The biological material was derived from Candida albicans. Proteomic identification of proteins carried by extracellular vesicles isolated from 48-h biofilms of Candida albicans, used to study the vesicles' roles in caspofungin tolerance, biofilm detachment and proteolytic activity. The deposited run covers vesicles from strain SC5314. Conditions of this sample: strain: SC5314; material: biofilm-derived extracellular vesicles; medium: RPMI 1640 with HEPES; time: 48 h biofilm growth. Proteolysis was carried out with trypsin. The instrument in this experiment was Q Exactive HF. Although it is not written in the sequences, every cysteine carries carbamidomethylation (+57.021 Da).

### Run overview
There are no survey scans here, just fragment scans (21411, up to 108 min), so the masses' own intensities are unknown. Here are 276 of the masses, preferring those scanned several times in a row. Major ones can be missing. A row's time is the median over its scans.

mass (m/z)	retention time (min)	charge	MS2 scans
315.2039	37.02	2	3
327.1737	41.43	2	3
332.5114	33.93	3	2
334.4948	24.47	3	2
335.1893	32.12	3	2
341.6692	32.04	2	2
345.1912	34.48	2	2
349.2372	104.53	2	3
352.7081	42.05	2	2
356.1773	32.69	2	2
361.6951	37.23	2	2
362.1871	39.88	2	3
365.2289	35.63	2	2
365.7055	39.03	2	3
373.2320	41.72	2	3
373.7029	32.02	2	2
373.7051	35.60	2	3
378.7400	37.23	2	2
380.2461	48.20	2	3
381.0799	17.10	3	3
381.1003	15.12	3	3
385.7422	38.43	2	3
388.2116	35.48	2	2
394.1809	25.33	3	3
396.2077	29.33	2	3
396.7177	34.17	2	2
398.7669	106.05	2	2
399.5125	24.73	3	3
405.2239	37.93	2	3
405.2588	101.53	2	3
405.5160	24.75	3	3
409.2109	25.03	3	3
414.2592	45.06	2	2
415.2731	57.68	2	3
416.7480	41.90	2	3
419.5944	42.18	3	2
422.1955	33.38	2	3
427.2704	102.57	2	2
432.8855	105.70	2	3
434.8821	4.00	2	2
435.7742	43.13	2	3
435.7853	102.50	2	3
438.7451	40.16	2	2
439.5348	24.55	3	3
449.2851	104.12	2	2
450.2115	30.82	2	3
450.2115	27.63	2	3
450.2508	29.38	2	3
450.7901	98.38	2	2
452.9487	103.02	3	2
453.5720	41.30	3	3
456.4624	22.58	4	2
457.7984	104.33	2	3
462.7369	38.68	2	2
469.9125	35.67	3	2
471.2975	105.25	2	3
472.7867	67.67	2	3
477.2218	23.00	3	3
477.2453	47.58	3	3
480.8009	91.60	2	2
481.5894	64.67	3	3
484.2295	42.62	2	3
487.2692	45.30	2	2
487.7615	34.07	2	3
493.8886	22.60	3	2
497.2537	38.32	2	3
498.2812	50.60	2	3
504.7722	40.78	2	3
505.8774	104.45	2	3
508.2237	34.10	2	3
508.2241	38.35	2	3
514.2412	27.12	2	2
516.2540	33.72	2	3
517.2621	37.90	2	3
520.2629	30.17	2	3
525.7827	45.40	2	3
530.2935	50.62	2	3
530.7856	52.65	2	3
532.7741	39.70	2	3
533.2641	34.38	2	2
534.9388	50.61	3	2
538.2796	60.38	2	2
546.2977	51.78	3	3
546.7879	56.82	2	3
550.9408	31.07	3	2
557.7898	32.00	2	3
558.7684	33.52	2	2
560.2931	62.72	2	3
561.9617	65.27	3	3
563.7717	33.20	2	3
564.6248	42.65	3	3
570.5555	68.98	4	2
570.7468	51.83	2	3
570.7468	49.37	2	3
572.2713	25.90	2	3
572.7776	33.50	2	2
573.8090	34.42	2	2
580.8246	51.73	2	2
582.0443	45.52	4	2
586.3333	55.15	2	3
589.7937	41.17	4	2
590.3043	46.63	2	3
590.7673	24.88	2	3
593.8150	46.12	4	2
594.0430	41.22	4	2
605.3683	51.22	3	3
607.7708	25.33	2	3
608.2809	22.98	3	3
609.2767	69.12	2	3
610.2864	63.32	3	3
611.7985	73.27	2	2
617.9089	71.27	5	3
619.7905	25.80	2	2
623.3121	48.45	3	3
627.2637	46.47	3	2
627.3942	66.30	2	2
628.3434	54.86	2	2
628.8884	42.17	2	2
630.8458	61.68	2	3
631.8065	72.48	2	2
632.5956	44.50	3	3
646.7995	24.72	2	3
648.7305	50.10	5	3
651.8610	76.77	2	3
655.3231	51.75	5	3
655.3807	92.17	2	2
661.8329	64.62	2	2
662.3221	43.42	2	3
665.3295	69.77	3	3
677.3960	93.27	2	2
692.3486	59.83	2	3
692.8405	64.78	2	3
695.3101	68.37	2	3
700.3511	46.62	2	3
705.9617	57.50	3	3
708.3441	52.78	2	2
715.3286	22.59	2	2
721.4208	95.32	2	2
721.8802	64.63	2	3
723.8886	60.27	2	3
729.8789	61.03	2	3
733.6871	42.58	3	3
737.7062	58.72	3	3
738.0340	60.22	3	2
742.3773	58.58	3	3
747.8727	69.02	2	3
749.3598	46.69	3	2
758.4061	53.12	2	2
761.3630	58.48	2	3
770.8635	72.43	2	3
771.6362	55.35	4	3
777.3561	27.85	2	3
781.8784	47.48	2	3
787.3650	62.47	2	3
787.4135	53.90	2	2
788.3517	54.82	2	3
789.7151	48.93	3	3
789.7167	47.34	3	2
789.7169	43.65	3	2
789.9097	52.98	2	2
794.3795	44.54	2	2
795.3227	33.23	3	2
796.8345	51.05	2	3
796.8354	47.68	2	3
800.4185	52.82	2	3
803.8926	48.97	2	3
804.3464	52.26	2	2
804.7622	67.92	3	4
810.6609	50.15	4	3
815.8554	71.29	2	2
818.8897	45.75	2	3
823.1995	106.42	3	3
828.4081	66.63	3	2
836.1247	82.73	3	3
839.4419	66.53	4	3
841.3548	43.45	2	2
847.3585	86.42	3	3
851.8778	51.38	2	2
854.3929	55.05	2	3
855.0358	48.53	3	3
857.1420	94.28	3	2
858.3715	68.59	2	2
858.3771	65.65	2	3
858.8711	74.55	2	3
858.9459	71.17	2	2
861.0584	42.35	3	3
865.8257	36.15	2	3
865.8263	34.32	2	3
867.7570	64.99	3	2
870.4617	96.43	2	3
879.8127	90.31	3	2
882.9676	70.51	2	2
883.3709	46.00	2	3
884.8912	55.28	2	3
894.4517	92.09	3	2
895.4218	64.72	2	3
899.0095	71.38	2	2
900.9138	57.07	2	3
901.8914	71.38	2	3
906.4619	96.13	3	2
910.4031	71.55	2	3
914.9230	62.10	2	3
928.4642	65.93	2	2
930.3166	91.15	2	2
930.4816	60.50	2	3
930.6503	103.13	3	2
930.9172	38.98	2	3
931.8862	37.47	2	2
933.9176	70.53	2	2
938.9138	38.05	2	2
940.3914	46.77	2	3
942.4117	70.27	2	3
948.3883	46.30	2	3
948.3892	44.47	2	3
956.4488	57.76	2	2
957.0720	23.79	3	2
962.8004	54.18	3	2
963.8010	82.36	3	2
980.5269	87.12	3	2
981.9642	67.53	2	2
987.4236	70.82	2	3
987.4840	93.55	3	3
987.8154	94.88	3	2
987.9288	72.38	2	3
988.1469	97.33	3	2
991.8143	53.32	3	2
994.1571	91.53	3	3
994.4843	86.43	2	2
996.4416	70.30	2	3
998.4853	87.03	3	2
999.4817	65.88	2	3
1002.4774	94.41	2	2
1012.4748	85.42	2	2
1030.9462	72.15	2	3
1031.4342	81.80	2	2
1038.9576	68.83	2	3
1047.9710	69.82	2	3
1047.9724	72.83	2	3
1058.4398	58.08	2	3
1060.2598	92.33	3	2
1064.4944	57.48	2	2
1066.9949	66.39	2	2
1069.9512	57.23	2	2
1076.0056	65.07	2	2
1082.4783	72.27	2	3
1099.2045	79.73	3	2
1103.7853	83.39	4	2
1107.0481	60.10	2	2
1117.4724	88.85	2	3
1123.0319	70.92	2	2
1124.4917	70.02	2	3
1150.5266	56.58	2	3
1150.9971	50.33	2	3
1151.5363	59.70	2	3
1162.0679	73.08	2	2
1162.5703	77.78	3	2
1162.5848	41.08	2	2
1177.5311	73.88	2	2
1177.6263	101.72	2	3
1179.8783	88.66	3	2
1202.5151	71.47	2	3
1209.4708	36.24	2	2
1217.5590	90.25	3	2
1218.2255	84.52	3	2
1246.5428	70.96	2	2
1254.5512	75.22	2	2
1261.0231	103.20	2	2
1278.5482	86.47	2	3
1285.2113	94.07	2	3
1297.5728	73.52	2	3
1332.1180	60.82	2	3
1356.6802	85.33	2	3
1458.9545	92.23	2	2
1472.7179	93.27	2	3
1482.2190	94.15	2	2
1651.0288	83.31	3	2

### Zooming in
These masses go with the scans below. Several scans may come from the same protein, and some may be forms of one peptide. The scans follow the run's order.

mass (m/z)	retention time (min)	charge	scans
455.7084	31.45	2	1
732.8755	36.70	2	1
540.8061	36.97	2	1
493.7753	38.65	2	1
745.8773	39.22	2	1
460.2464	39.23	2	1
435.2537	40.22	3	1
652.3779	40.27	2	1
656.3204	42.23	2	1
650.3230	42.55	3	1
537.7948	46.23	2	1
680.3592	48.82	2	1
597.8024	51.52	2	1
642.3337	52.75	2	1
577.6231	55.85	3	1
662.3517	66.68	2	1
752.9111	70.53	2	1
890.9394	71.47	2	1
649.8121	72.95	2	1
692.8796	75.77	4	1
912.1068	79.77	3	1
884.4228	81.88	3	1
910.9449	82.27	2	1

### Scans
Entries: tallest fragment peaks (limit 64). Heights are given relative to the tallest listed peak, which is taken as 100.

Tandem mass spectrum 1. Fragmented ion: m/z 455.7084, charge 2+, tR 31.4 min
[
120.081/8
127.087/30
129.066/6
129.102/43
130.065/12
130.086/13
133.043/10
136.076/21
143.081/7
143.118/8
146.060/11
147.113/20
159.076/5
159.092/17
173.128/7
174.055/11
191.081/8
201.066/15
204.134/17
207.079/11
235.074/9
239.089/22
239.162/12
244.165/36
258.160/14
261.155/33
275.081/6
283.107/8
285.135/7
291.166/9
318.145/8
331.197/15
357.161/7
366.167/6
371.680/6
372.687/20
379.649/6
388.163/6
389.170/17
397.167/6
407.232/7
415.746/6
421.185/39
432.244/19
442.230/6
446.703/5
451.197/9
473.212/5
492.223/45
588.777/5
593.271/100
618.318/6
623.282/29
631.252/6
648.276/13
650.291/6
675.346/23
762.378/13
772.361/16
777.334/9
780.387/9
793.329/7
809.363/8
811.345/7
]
Fragment assignments: {"y1": 147.113, "y2": 244.165, "y3": 331.197, "y4": 432.244, "y5": 618.318, "y6": 675.346, "y7": 762.378, "b2": 235.074, "y1-H2O": 129.102, "y1-NH3": 130.086, "y7-H2O 2+": 372.687, "a2": 207.079, "Imm-W": 159.092}
Candidates: {"M(ox)SGWTSPK as its M+1 isotope": "highly likely"}
Protein: Aconitate hydratase, mitochondrial (ACO1, P82611)

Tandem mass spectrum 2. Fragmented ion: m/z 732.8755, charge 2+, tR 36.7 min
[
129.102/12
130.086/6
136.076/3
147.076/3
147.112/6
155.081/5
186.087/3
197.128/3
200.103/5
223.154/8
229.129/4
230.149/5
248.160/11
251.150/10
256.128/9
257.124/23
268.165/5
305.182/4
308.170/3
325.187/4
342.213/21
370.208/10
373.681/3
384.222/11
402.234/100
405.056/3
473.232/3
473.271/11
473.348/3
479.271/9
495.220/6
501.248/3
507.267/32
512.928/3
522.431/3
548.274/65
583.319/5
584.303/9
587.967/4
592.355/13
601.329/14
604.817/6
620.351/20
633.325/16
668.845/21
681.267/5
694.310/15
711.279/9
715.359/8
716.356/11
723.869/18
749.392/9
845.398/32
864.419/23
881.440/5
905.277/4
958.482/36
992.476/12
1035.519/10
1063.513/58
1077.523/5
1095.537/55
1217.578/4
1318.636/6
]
Fragment assignments: {"y1": 147.112, "y2": 248.160, "y3": 305.182, "y4": 402.234, "y5": 473.271, "y6": 601.329, "y7": 716.356, "y8": 845.398, "y9": 958.482, "y10": 1095.537, "y10 2+": 548.274, "y11 2+": 604.817, "y12 2+": 633.325, "y13 2+": 668.845, "b3": 200.103, "b4": 257.124, "b5": 370.208, "b6": 507.267, "b7": 620.351, "b8": 749.392, "b9": 864.419, "b10": 992.476, "b11": 1063.513, "b13": 1217.578, "b14": 1318.636, "y1-H2O": 129.102, "y1-NH3": 130.086, "y2-H2O": 230.149, "y4-H2O": 384.222, "y6-H2O": 583.319, "y6-NH3": 584.303, "y10-H2O": 1077.523, "a4": 229.129, "a5": 342.213, "a6": 479.271, "a7": 592.355, "a11": 1035.519, "precursor-H2O 2+": 723.869, "int PG": 155.081, "int IH-CO": 223.154, "int IH": 251.150, "int PGT": 256.128, "int GIH": 308.170, "int HIED": 495.220}
Candidates: {"GAAGIHIEDQAPGTK": "almost certain"}
Protein: Isocitrate lyase (ICL1, Q9P8Q7)

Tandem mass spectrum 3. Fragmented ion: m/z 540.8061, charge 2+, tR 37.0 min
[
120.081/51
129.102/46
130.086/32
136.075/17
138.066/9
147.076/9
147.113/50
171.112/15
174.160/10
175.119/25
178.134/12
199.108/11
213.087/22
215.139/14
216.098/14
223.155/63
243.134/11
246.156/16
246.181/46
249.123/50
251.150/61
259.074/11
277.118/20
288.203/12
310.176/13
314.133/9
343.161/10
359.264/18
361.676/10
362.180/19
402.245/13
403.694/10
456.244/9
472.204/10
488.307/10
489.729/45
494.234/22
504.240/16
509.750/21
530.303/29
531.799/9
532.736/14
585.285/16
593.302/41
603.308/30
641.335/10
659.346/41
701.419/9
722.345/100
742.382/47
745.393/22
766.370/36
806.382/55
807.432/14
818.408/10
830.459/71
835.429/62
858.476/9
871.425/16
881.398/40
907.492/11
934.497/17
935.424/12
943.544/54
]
Fragment assignments: {"y1": 147.113, "y2": 246.181, "y3": 359.264, "y4": 488.307, "y6": 701.419, "y7": 830.459, "y8": 943.544, "b2": 251.150, "b4": 494.234, "b5": 593.302, "b6": 722.345, "b6 2+": 361.676, "b7": 835.429, "b8": 934.497, "y1-H2O": 129.102, "y1-NH3": 130.086, "b3-H2O": 362.180, "b7-NH3": 818.408, "a2": 223.155, "a7": 807.432, "precursor-H2O 2+": 531.799, "int LE-CO": 215.139, "int LE": 243.134, "int ENV": 343.161, "int LENV": 456.244, "int ENVE": 472.204}
Candidates: {"HLENVEIVK": "almost certain"}
Protein: Aconitate hydratase, mitochondrial (ACO1, P82611)

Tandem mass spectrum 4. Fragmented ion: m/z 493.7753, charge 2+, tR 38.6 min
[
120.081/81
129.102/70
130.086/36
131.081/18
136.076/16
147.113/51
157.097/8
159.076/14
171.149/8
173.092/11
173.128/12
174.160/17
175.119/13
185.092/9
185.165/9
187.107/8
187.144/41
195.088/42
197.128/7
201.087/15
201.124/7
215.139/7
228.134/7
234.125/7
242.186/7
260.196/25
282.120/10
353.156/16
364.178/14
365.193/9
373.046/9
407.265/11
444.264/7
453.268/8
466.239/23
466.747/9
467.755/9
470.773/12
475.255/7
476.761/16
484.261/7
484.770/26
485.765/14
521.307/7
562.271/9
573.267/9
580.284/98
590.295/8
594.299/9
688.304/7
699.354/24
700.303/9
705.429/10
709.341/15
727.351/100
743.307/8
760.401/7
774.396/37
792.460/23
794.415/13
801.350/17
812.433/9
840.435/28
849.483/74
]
Fragment assignments: {"y1": 147.113, "y2": 260.196, "y3": 407.265, "y4": 521.307, "y6": 705.429, "y7": 792.460, "y8": 849.483, "b2": 195.088, "b3": 282.120, "b4": 353.156, "b5": 466.239, "b6": 580.284, "b7": 727.351, "b7 2+": 364.178, "b8": 840.435, "y1-H2O": 129.102, "y1-NH3": 130.086, "y2-H2O": 242.186, "b6-H2O": 562.271, "b7-H2O": 709.341, "a7": 699.354, "precursor-H2O 2+": 484.770, "int SA-CO": 131.081, "int SA": 159.076, "int LN": 228.134, "Imm-F": 120.081}
Candidates: {"HGSALNFIK": "almost certain"}
Protein: Aconitate hydratase, mitochondrial (ACO1, P82611)

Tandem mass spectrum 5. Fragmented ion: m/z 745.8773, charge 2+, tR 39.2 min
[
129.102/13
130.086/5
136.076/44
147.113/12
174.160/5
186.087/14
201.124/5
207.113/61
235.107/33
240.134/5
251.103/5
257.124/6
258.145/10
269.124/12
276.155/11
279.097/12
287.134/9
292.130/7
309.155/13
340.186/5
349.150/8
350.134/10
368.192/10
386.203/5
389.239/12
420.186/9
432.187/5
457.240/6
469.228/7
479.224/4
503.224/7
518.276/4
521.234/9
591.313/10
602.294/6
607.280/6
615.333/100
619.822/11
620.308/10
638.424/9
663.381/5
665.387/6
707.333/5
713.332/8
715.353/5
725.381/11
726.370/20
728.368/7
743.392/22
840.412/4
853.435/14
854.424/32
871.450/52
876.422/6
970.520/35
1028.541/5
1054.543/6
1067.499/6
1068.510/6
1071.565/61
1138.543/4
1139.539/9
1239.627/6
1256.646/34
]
Fragment assignments: {"y1": 147.113, "y2": 276.155, "y3": 389.239, "y5": 615.333, "y6": 743.392, "y7": 871.450, "y8": 970.520, "y9": 1071.565, "y11": 1256.646, "b2": 235.107, "b3": 292.130, "b4": 420.186, "b5": 521.234, "b6": 620.308, "b8": 876.422, "y1-H2O": 129.102, "y1-NH3": 130.086, "y2-H2O": 258.145, "y6-H2O": 725.381, "y6-NH3": 726.370, "y7-H2O": 853.435, "y7-NH3": 854.424, "y9-NH3": 1054.543, "y10-H2O 2+": 591.313, "y11-NH3": 1239.627, "y11-H2O 2+": 619.822, "b5-H2O": 503.224, "b6-H2O": 602.294, "a2": 207.113, "int GQ": 186.087, "int TV": 201.124, "int QQ": 257.124, "int GQT-H2O": 269.124, "int GQT": 287.134, "int PEI": 340.186, "int YGQ": 349.150, "int GQTV": 386.203, "int QTVQ": 457.240, "int PEIE": 469.228, "Imm-Y": 136.076}
Candidates: {"AYGQTVQQPEIEK": "almost certain"}
Protein: Isocitrate lyase (ICL1, Q9P8Q7)

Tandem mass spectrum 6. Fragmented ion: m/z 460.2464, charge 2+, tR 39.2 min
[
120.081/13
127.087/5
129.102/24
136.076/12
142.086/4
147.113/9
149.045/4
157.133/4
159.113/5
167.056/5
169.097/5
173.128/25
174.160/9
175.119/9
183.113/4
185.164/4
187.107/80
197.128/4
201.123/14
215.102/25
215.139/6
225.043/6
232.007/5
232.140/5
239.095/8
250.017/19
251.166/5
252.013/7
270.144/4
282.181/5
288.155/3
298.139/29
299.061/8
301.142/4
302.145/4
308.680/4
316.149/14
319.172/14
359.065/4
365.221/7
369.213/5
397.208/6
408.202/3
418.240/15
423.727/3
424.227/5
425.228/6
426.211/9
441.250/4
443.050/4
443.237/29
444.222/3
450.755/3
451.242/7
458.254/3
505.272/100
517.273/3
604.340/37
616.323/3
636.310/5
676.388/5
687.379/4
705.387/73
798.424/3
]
Fragment assignments: {"y1": 175.119, "y2": 232.140, "y3": 319.172, "y4": 418.240, "y5": 505.272, "y6": 604.340, "y7": 705.387, "b2": 215.102, "b3": 316.149, "y3-NH3": 302.145, "y7-H2O": 687.379, "b3-H2O": 298.139, "b4-H2O": 397.208, "a2": 187.107, "a3": 288.155, "precursor-H2O 2+": 451.242, "int VT-CO": 173.128, "int VT-H2O": 183.113, "int VT": 201.123}
Candidates: {"DVTVSVSGR": "almost certain"}
Protein: Lysine--tRNA ligase (KRS1, Q5ADU2)

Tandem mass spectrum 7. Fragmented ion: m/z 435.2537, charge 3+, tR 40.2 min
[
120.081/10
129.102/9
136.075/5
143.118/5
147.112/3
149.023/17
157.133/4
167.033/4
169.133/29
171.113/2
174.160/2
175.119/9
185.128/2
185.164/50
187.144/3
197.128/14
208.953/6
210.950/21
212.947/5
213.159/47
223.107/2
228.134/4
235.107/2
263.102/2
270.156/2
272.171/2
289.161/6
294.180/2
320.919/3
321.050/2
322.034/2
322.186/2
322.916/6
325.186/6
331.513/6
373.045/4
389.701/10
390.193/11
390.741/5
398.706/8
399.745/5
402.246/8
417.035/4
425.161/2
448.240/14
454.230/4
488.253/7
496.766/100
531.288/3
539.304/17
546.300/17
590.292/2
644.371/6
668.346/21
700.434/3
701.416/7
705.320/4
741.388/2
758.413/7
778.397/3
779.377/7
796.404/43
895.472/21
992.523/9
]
Fragment assignments: {"y1": 175.119, "y2": 289.161, "y3": 402.246, "y4": 539.304, "y4 2+": 270.156, "y5": 668.346, "y6": 796.404, "y6 2+": 398.706, "y7": 895.472, "y7 2+": 448.240, "y8": 992.523, "y8 2+": 496.766, "y8 3+": 331.513, "y9 2+": 546.300, "b2": 213.159, "y6-H2O": 778.397, "y6-NH3": 779.377, "y6-H2O 2+": 389.701, "y6-NH3 2+": 390.193, "y8-NH3 2+": 488.253, "a2": 185.164, "int VP-CO": 169.133, "int VP": 197.128, "int VQ": 228.134, "int PVQ": 325.186, "int PVQE": 454.230}
Candidates: {"VLVPVQEHINR": "almost certain"}
Protein: Isocitrate lyase (ICL1, Q9P8Q7)

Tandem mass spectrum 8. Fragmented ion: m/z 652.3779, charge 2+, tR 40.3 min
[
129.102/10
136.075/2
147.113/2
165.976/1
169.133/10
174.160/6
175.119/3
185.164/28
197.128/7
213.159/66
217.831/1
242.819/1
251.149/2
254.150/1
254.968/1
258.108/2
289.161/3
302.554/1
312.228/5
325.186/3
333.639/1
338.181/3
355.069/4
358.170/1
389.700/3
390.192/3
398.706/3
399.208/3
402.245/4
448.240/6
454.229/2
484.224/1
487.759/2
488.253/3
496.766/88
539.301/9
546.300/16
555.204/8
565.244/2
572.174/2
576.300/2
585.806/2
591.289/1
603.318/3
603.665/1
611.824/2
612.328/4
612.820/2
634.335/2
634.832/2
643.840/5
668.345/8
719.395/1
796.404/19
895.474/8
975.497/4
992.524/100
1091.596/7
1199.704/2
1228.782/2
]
Same neutral mass as scan 7, in a different charge state and at about the same time. The peaks in common include scan 7's y5, y6, y6 2+, y7, y7 2+, y8, y8 2+ and y9 2+.
Fragment assignments: {"y1": 175.119, "y2": 289.161, "y3": 402.245, "y4": 539.301, "y5": 668.345, "y6": 796.404, "y6 2+": 398.706, "y7": 895.474, "y7 2+": 448.240, "y8": 992.524, "y8 2+": 496.766, "y9": 1091.596, "y9 2+": 546.300, "b2": 213.159, "b3": 312.228, "y6-H2O 2+": 389.700, "y6-NH3 2+": 390.192, "y8-NH3": 975.497, "y8-H2O 2+": 487.759, "y8-NH3 2+": 488.253, "a2": 185.164, "int VP-CO": 169.133, "int VP": 197.128, "int HI": 251.149, "int QE": 258.108, "int PVQ": 325.186, "int PVQE": 454.229, "int PVQEH": 591.289}
Candidates: {"VLVPVQEHINR": "almost certain"}
Protein: Isocitrate lyase (ICL1, Q9P8Q7)

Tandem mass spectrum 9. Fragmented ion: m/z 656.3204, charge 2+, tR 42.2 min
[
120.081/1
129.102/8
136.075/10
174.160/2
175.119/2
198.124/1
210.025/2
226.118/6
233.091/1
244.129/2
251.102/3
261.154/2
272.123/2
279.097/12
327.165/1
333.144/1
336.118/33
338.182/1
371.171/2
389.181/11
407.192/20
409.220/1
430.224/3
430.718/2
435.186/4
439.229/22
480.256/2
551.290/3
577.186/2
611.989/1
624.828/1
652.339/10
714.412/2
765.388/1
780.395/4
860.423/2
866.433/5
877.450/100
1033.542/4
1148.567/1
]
Fragment assignments: {"y1": 175.119, "y2": 338.182, "y3": 409.220, "y4": 480.256, "y5": 551.290, "y6": 652.339, "y7": 780.395, "y8": 877.450, "y8 2+": 439.229, "y10": 1033.542, "y11": 1148.567, "b2": 279.097, "b3": 336.118, "b4": 435.186, "y8-NH3": 860.423, "y8-H2O 2+": 430.224, "y8-NH3 2+": 430.718, "a2": 251.102, "a4": 407.192, "int PQ-CO": 198.124, "int PQ": 226.118, "int TAA": 244.129, "int DGV": 272.123, "int PQT": 327.165, "Imm-Y": 136.075}
Candidates: {"YDGVPQTAAAYR": "almost certain"}
Protein: Aconitate hydratase, mitochondrial (ACO1, P82611)

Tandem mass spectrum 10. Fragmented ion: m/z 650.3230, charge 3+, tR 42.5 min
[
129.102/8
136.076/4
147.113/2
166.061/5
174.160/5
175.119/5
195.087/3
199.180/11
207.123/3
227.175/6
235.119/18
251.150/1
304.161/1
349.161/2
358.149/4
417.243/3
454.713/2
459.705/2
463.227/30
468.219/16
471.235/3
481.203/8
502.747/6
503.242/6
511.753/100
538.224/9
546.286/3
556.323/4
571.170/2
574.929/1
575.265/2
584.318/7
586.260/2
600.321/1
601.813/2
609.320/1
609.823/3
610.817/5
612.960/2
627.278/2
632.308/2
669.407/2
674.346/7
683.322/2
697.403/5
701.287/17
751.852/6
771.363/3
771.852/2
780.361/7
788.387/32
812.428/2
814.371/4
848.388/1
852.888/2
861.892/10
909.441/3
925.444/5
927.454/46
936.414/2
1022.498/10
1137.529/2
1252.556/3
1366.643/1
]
Fragment assignments: {"y1": 175.119, "y2": 304.161, "y3": 417.243, "y4": 546.286, "y5": 674.346, "y6": 788.387, "y7": 925.444, "y7 2+": 463.227, "y8": 1022.498, "y8 2+": 511.753, "y9": 1137.529, "y10": 1252.556, "y11 2+": 683.322, "y12 2+": 751.852, "y13 2+": 780.361, "y14 2+": 861.892, "y14 3+": 574.929, "b2": 227.175, "b5": 584.318, "b6": 697.403, "b7": 812.428, "b8": 927.454, "y6-NH3": 771.363, "y7-NH3 2+": 454.713, "y8-H2O 2+": 502.747, "y8-NH3 2+": 503.242, "y13-NH3 2+": 771.852, "y14-H2O 2+": 852.888, "b8-H2O": 909.441, "a2": 199.180, "a5": 556.323, "a6": 669.407, "int GH": 195.087, "int PH-CO": 207.123, "int PH": 235.119, "int HL": 251.150, "int PHN": 349.161, "int YGH": 358.149, "int LYGH": 471.235, "int HLDD": 481.203, "Imm-Y": 136.076, "y14 3+ iso1": 575.265}
Candidates: {"LLYGHLDDPHNQEIER": "almost certain"}
Protein: Aconitate hydratase, mitochondrial (ACO1, P82611)

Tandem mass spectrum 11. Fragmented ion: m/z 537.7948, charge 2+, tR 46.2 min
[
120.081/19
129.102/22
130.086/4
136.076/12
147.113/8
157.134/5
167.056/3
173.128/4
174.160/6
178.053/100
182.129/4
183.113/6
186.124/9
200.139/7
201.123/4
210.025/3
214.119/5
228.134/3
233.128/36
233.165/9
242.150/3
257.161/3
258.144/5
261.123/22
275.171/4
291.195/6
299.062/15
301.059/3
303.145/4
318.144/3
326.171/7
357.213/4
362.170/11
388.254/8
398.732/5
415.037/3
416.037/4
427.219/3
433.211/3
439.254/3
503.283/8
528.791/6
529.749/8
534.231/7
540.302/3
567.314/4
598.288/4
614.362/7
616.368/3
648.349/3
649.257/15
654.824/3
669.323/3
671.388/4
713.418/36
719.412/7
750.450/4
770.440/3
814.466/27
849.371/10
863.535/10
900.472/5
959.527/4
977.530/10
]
Fragment assignments: {"y1": 147.113, "y2": 275.171, "y3": 388.254, "y4": 503.283, "y5": 616.368, "y6": 713.418, "y6 2+": 357.213, "y7": 814.466, "y8": 977.530, "b2": 261.123, "b3": 362.170, "y1-H2O": 129.102, "y1-NH3": 130.086, "y2-H2O": 257.161, "y2-NH3": 258.144, "y7-H2O 2+": 398.732, "y8-H2O": 959.527, "b6-H2O": 669.323, "a2": 233.128, "precursor-H2O 2+": 528.791, "int PID": 326.171, "int TPID": 427.219, "int PIDI": 439.254, "int PIDIQ": 567.314, "Imm-Y": 136.076}
Candidates: {"PYTPIDIQK": "almost certain"}
Protein: Isocitrate lyase (ICL1, Q9P8Q7)

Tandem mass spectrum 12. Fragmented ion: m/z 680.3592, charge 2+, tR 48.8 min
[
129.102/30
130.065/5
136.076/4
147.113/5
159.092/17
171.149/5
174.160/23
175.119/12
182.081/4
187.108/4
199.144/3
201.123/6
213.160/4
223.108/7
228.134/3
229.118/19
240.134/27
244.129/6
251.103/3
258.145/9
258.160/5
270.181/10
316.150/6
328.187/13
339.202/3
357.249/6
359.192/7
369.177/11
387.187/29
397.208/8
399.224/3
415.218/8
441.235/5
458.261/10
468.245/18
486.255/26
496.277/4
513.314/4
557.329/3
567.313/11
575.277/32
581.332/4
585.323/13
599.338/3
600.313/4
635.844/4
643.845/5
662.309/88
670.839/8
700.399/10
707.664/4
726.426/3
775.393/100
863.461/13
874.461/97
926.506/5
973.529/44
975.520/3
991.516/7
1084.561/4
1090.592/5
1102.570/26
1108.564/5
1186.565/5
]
Fragment assignments: {"y1": 175.119, "y5": 575.277, "y6": 662.309, "y7": 775.393, "y8": 874.461, "y9": 973.529, "y10": 1102.570, "b3": 258.145, "b4": 387.187, "b5": 486.255, "b6": 585.323, "y10-H2O": 1084.561, "b3-H2O": 240.134, "b4-H2O": 369.177, "b5-H2O": 468.245, "b6-H2O": 567.313, "a4": 359.192, "a5": 458.261, "a6": 557.329, "int VV-CO": 171.149, "int SV": 187.108, "int VV": 199.144, "int IS": 201.123, "int VI": 213.160, "int VE": 229.118, "int SVE": 316.150, "int VEV": 328.187, "int ISPT": 399.224, "int SVEV": 415.218}
Candidates: {"ASVEVVISPTSDR": "almost certain"}
Protein: Aconitate hydratase, mitochondrial (ACO1, P82611)

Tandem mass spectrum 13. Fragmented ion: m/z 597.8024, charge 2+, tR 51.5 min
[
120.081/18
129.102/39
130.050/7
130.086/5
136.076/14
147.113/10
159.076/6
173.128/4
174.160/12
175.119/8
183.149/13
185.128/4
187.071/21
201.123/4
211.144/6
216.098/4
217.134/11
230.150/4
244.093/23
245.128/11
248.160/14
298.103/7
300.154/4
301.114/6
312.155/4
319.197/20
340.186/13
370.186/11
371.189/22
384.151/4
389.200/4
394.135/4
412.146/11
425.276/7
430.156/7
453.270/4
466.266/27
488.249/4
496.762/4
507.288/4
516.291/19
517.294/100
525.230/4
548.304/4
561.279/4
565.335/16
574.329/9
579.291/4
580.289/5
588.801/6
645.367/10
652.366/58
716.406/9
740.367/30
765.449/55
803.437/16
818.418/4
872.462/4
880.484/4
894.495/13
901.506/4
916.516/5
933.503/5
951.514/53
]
Fragment assignments: {"y1": 147.113, "y2": 248.160, "y3": 319.197, "y4": 466.266, "y5": 565.335, "y6": 652.366, "y7": 765.449, "y8": 894.495, "y9": 951.514, "b3": 244.093, "b4": 301.114, "b5": 430.156, "y1-H2O": 129.102, "y1-NH3": 130.086, "y2-H2O": 230.150, "y5-NH3": 548.304, "y9-H2O": 933.503, "b5-H2O": 412.146, "b6-H2O": 525.230, "a3": 216.098, "precursor-H2O 2+": 588.801, "int GE-CO": 159.076, "int LS-CO": 173.128, "int GE": 187.071, "int LS": 201.123, "int GEL": 300.154, "Imm-F": 120.081}
Candidates: {"GGEGELSVFATK": "almost certain"}
Protein: Lysine--tRNA ligase (KRS1, Q5ADU2)

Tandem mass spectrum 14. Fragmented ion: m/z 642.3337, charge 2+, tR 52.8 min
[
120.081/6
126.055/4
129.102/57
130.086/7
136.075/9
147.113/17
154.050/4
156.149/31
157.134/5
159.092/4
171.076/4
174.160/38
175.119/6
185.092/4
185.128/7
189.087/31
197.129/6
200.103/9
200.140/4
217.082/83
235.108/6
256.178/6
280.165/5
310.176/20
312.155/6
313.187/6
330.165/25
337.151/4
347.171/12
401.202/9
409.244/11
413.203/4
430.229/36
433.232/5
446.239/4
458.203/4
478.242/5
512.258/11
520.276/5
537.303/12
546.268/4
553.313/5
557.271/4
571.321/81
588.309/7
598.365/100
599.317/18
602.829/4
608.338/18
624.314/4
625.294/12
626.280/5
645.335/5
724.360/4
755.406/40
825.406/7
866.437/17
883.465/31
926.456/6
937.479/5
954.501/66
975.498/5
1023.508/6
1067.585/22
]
Fragment assignments: {"y1": 147.113, "y2": 310.176, "y3": 409.244, "y4": 537.303, "y5": 608.338, "y6": 755.406, "y7": 883.465, "y8": 954.501, "y9": 1067.585, "b2": 217.082, "b3": 330.165, "b4": 401.202, "y1-H2O": 129.102, "y1-NH3": 130.086, "y4-NH3": 520.276, "y7-NH3": 866.437, "y8-NH3": 937.479, "b3-H2O": 312.155, "a2": 189.087, "int IA-CO": 157.134, "int IA": 185.128, "int AQ": 200.103, "int IAQ": 313.187, "int AQF": 347.171, "int FAQV": 446.239, "Imm-F": 120.081, "Imm-Y": 136.075}
Candidates: {"SEIAQFAQVYK": "almost certain"}
Protein: Aconitate hydratase, mitochondrial (ACO1, P82611)

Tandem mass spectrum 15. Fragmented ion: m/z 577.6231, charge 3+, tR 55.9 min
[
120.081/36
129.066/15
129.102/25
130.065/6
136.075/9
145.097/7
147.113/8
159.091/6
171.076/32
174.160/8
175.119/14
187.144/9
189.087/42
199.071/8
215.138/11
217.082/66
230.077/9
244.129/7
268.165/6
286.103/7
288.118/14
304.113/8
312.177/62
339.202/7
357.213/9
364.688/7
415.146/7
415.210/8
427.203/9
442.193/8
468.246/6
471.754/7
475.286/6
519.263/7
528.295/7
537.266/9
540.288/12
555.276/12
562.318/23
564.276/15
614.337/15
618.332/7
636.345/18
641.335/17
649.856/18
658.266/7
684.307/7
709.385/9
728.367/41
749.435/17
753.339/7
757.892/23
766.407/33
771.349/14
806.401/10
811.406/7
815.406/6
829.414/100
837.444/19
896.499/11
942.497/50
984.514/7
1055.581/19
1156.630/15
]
Fragment assignments: {"y1": 175.119, "y2": 312.177, "y3": 427.203, "y4": 540.288, "y5": 641.335, "y6": 728.367, "y6 2+": 364.688, "y7": 829.414, "y7 2+": 415.210, "y8": 942.497, "y8 2+": 471.754, "y9": 1055.581, "y9 2+": 528.295, "y10": 1156.630, "y11 2+": 614.337, "y12 2+": 649.856, "y14 2+": 757.892, "y15 2+": 815.406, "b2": 217.082, "b3": 304.113, "y7-H2O": 811.406, "y15-H2O 2+": 806.401, "b2-H2O": 199.071, "b3-H2O": 286.103, "b4-H2O": 415.146, "b7-H2O": 658.266, "b8-H2O": 771.349, "a2": 189.087, "int TL-CO": 187.144, "int TL": 215.138, "int AAT": 244.129, "int SEA": 288.118, "int AATL": 357.213}
Candidates: {"TDSEAATLITSTIDHR": "almost certain"}
Protein: Isocitrate lyase (ICL1, Q9P8Q7)

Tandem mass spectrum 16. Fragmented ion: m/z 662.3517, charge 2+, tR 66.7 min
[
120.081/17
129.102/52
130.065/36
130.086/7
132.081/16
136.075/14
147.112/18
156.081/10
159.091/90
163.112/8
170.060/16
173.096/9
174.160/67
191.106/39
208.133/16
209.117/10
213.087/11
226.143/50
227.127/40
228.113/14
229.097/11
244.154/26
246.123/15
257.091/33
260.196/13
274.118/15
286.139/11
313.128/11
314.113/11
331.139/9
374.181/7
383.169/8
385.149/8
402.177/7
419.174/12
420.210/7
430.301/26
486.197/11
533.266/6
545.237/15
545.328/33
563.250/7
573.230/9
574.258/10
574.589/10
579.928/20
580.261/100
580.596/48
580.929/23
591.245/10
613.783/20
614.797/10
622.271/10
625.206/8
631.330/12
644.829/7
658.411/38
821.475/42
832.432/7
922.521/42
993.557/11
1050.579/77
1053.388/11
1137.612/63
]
Fragment assignments: {"y1": 147.112, "y2": 260.196, "y4": 430.301, "y5": 545.328, "y6": 658.411, "y7": 821.475, "y8": 922.521, "y9": 993.557, "y10": 1050.579, "y11": 1137.612, "b2": 274.118, "b3": 331.139, "b4": 402.177, "y1-H2O": 129.102, "y1-NH3": 130.086, "b3-H2O": 313.128, "a2": 246.123, "a4": 374.181, "int IDG": 286.139, "Imm-Y": 136.075, "Imm-W": 159.091}
Candidates: {"WSGATYIDGLLK": "almost certain"}
Protein: Isocitrate lyase (ICL1, Q9P8Q7)

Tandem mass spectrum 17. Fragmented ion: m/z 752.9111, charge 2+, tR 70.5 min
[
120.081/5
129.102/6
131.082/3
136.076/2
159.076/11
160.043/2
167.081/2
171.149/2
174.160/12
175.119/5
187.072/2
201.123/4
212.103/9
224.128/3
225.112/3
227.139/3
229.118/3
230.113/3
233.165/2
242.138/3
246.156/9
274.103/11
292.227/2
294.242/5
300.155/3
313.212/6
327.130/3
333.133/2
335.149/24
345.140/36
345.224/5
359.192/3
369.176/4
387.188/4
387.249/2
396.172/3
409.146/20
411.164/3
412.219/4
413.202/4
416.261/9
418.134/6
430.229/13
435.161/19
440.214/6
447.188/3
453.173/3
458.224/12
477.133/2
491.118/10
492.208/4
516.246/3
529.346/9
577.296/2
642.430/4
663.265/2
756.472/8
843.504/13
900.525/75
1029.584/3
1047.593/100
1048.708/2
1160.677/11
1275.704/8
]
Fragment assignments: {"y1": 175.119, "y2": 246.156, "y3": 345.224, "y4": 416.261, "y5": 529.346, "y6": 642.430, "y7": 756.472, "y8": 843.504, "y9": 900.525, "y10": 1047.593, "y11": 1160.677, "y12": 1275.704, "b2": 159.076, "b3": 230.113, "b4": 345.140, "b5": 458.224, "y10-H2O": 1029.584, "b3-H2O": 212.103, "b4-H2O": 327.130, "b5-H2O": 440.214, "a2": 131.082, "a5": 430.229, "int AD": 187.072, "int DI-CO": 201.123, "int DI": 229.118, "int SAD": 274.103, "int ADI": 300.155, "int SADI": 387.188, "Imm-F": 120.081}
Candidates: {"ASADIFGSNLLAVAR": "almost certain"}
Protein: Isocitrate lyase (ICL1, Q9P8Q7)

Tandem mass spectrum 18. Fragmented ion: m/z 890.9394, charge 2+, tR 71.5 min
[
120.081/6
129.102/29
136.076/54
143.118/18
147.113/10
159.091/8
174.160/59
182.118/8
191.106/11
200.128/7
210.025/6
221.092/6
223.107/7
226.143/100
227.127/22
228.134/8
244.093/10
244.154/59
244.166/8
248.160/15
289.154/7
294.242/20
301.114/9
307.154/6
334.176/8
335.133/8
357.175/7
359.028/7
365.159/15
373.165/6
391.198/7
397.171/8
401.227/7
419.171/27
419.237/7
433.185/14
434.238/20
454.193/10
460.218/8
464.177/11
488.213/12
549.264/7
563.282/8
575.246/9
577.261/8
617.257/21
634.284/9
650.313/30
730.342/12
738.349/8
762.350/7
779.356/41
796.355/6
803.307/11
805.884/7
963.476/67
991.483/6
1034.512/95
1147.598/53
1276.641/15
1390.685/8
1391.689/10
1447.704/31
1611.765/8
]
Fragment assignments: {"y1": 147.113, "y2": 248.160, "y3": 434.238, "y4": 563.282, "y5": 650.313, "y6": 779.356, "y8": 963.476, "y9": 1034.512, "y10": 1147.598, "y11": 1276.641, "y12": 1390.685, "y13": 1447.704, "y14 2+": 805.884, "b3": 334.176, "b4": 391.198, "b6": 634.284, "y1-H2O": 129.102, "b5-NH3": 488.213, "b6-NH3": 617.257, "b7-NH3": 730.342, "a2": 143.118, "int YG": 221.092, "int NE": 244.093, "int GNE": 301.114, "int YGN": 335.133, "int NEL": 357.175, "int YGNE": 464.177, "Imm-Y": 136.076, "Imm-W": 159.091, "y12 iso1": 1391.689}
Candidates: {"GIYGNELAAIESEWTK": "almost certain"}
Protein: Isocitrate lyase (ICL1, Q9P8Q7)

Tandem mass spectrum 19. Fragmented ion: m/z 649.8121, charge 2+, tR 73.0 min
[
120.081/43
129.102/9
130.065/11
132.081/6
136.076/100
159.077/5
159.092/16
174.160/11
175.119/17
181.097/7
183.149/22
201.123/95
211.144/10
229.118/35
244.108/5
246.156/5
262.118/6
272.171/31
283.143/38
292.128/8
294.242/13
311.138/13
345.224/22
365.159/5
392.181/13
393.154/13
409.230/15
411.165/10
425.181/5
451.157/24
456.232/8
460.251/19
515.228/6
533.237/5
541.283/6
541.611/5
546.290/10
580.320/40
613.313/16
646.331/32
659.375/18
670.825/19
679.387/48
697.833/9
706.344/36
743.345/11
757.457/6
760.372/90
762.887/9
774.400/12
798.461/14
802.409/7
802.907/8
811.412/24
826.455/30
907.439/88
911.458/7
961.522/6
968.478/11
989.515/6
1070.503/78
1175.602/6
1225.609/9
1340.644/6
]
Fragment assignments: {"y1": 175.119, "y2": 246.156, "y3": 345.224, "y4": 460.251, "y5": 646.331, "y6": 760.372, "y7": 907.439, "y8": 1070.503, "b2": 229.118, "b3": 392.181, "y6-NH3": 743.345, "a2": 201.123, "int FN": 262.118, "int YF-CO": 283.143, "int YF": 311.138, "int YFN": 425.181, "int NWDV": 515.228, "Imm-F": 120.081, "Imm-Y": 136.076, "Imm-W": 159.092}
Candidates: {"DIYFNWDVAR": "almost certain"}
Protein: Isocitrate lyase (ICL1, Q9P8Q7)

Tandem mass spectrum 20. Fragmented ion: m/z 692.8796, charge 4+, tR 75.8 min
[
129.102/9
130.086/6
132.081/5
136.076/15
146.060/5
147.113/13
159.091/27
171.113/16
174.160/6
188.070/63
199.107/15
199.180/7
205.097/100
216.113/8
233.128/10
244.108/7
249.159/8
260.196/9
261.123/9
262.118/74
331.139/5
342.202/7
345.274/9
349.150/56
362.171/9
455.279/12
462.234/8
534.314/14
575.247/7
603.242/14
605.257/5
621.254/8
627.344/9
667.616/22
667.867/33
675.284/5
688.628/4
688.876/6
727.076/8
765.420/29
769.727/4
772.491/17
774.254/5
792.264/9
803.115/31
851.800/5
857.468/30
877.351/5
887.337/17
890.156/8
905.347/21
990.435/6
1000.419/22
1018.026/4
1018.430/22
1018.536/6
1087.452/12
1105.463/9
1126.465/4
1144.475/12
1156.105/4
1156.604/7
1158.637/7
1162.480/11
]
Fragment assignments: {"y1": 147.113, "y2": 260.196, "y8": 772.491, "y9 2+": 455.279, "y11 2+": 534.314, "y13 2+": 627.344, "y21 3+": 727.076, "y22 3+": 765.420, "y23 3+": 803.115, "y24 3+": 857.468, "y25 4+": 667.616, "b2": 199.107, "b3": 362.171, "y1-H2O": 129.102, "y1-NH3": 130.086, "a2": 171.113, "precursor-NH3 4+": 688.628, "Imm-Y": 136.076, "y25 4+ iso1": 667.867, "precursor-NH3 4+ iso1": 688.876}
Candidates: {"TPYIDFLRPIIADADTGHGGITAIIK": "highly likely"}
Protein: Isocitrate lyase (ICL1, Q9P8Q7)

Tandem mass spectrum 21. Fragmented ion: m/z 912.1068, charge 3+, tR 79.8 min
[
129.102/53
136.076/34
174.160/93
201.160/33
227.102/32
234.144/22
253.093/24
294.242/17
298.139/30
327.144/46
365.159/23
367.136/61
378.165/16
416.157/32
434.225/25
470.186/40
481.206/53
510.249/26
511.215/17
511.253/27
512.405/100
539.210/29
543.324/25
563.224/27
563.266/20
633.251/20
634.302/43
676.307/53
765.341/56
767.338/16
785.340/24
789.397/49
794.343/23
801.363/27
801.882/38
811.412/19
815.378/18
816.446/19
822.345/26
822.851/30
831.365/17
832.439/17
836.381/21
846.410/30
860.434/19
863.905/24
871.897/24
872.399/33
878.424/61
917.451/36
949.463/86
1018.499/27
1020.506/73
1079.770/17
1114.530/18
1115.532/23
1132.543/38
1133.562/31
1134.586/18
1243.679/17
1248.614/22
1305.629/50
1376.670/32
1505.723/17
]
Fragment assignments: {"y2": 234.144, "y4": 434.225, "y5": 563.266, "y6": 634.302, "y7": 765.341, "y8": 878.424, "y9": 949.463, "y10": 1020.506, "y12": 1248.614, "y13": 1305.629, "y14": 1376.670, "y15": 1505.723, "y16 2+": 801.882, "b2": 253.093, "b3": 416.157, "b4": 563.224, "b5": 676.307, "b6": 789.397, "b7": 846.410, "b8": 917.451, "b9": 1018.499, "b10": 1132.543, "b15 2+": 801.363, "y1-H2O": 129.102, "b10-H2O": 1114.530, "int PE": 227.102, "int PEA": 298.139, "int PEAGD": 470.186, "Imm-Y": 136.076, "b10-H2O iso1": 1115.532}
Candidates: {"DHYFIIGATNPEAGDLAALMAEAESK": "almost certain"}
Protein: Isocitrate lyase (ICL1, Q9P8Q7)

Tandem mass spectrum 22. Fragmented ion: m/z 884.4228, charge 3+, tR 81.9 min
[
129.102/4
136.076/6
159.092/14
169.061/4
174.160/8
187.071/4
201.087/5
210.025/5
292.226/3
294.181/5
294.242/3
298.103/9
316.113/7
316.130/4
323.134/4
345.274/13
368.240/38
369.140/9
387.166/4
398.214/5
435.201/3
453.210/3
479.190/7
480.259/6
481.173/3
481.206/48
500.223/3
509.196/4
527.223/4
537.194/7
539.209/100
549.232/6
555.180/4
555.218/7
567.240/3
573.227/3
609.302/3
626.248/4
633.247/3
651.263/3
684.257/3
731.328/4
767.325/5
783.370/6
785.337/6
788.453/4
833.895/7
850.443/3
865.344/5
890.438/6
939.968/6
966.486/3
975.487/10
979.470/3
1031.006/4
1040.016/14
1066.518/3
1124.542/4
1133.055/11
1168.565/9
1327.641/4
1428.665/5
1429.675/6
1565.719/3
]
Fragment assignments: {"y2": 294.181, "y3": 480.259, "y4": 609.302, "y6": 850.443, "y8": 1066.518, "y10": 1327.641, "y11": 1428.665, "y12": 1565.719, "y12 2+": 783.370, "y13 2+": 833.895, "y14 2+": 890.438, "y15 2+": 939.968, "y16 2+": 975.487, "y17 2+": 1040.016, "y18 2+": 1133.055, "y19 2+": 1168.565, "b2": 187.071, "b3": 316.113, "b5": 573.227, "y1-H2O": 129.102, "y16-H2O 2+": 966.486, "y17-H2O 2+": 1031.006, "y18-NH3 2+": 1124.542, "b2-H2O": 169.061, "b3-H2O": 298.103, "b4-H2O": 369.140, "b5-H2O": 555.218, "b6-H2O": 684.257, "int EAW": 387.166, "int HTFN": 500.223, "Imm-W": 159.092, "y11 iso1": 1429.675}
Candidates: {"EGEAWEAVLTHTFNSEQLEWFK": "almost certain"}
Protein: Aconitate hydratase, mitochondrial (ACO1, P82611)

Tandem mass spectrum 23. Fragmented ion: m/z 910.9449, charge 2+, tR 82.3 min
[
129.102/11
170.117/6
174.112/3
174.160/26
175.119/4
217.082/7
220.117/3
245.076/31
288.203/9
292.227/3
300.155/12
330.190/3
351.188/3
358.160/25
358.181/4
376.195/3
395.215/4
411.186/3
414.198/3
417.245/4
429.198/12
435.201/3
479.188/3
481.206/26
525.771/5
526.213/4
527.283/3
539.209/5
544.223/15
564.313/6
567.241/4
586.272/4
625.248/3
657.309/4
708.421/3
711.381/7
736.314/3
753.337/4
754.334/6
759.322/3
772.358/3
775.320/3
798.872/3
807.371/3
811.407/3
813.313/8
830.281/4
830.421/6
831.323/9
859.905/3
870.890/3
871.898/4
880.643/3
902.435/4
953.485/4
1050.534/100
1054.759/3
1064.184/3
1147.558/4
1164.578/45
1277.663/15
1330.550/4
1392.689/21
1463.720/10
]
Fragment assignments: {"y1": 175.119, "y2": 288.203, "y3": 417.245, "y4": 564.313, "y5": 711.381, "y7": 953.485, "y8": 1050.534, "y8 2+": 525.771, "y9": 1164.578, "y10": 1277.663, "y11": 1392.689, "y12": 1463.720, "b2": 245.076, "b3": 358.160, "b4": 429.198, "b5": 544.223, "b6": 657.309, "y9-NH3": 1147.558, "b4-H2O": 411.186, "b5-H2O": 526.213, "b7-H2O": 753.337, "a2": 217.082, "precursor-NH3 2+": 902.435, "int LAD": 300.155, "int ADLN": 414.198}
Candidates: {"DELADLNPNQFFEIR": "almost certain"}
Protein: Lysine--tRNA ligase (KRS1, Q5ADU2)

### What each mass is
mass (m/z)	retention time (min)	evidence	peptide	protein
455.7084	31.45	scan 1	M(ox)SGWTSPK as its M+1 isotope	ACO1
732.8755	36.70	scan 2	GAAGIHIEDQAPGTK	ICL1
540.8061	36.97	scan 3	HLENVEIVK	ACO1
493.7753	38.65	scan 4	HGSALNFIK	ACO1
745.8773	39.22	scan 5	AYGQTVQQPEIEK	ICL1
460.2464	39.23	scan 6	DVTVSVSGR	KRS1
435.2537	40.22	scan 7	VLVPVQEHINR	ICL1
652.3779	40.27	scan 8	VLVPVQEHINR	ICL1
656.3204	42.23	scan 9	YDGVPQTAAAYR	ACO1
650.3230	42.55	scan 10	LLYGHLDDPHNQEIER	ACO1
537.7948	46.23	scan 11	PYTPIDIQK	ICL1
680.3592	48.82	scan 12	ASVEVVISPTSDR	ACO1
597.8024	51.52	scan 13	GGEGELSVFATK	KRS1
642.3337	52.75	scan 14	SEIAQFAQVYK	ACO1
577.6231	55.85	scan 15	TDSEAATLITSTIDHR	ICL1
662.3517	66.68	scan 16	WSGATYIDGLLK	ICL1
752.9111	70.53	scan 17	ASADIFGSNLLAVAR	ICL1
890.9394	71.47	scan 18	GIYGNELAAIESEWTK	ICL1
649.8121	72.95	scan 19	DIYFNWDVAR	ICL1
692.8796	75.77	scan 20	TPYIDFLRPIIADADTGHGGITAIIK	ICL1
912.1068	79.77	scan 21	DHYFIIGATNPEAGDLAALMAEAESK	ICL1
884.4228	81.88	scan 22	EGEAWEAVLTHTFNSEQLEWFK	ACO1
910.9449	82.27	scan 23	DELADLNPNQFFEIR	KRS1

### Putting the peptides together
- Scans 1, 3, 4, 9, 10, 12, 14 and 22: 8 peptides of Aconitate hydratase, mitochondrial (ACO1, P82611). These scans cover residues 45-53, 66-81, 235-242, 310-320, 550-562, 638-649 and 744-774 of its 777 residues.
- Scans 2, 5, 7, 8, 11, 15, 16, 17, 18, 19, 20 and 21: 11 peptides of Isocitrate lyase (ICL1, Q9P8Q7). These scans cover residues 2-10, 160-185, 194-208, 217-227, 233-305, 361-370, 489-501 and 511-522 of its 550 residues.
- Scans 6, 13 and 23: 3 peptides of Lysine--tRNA ligase (KRS1, Q5ADU2). These scans cover residues 60-74, 123-131 and 196-207 of its 594 residues.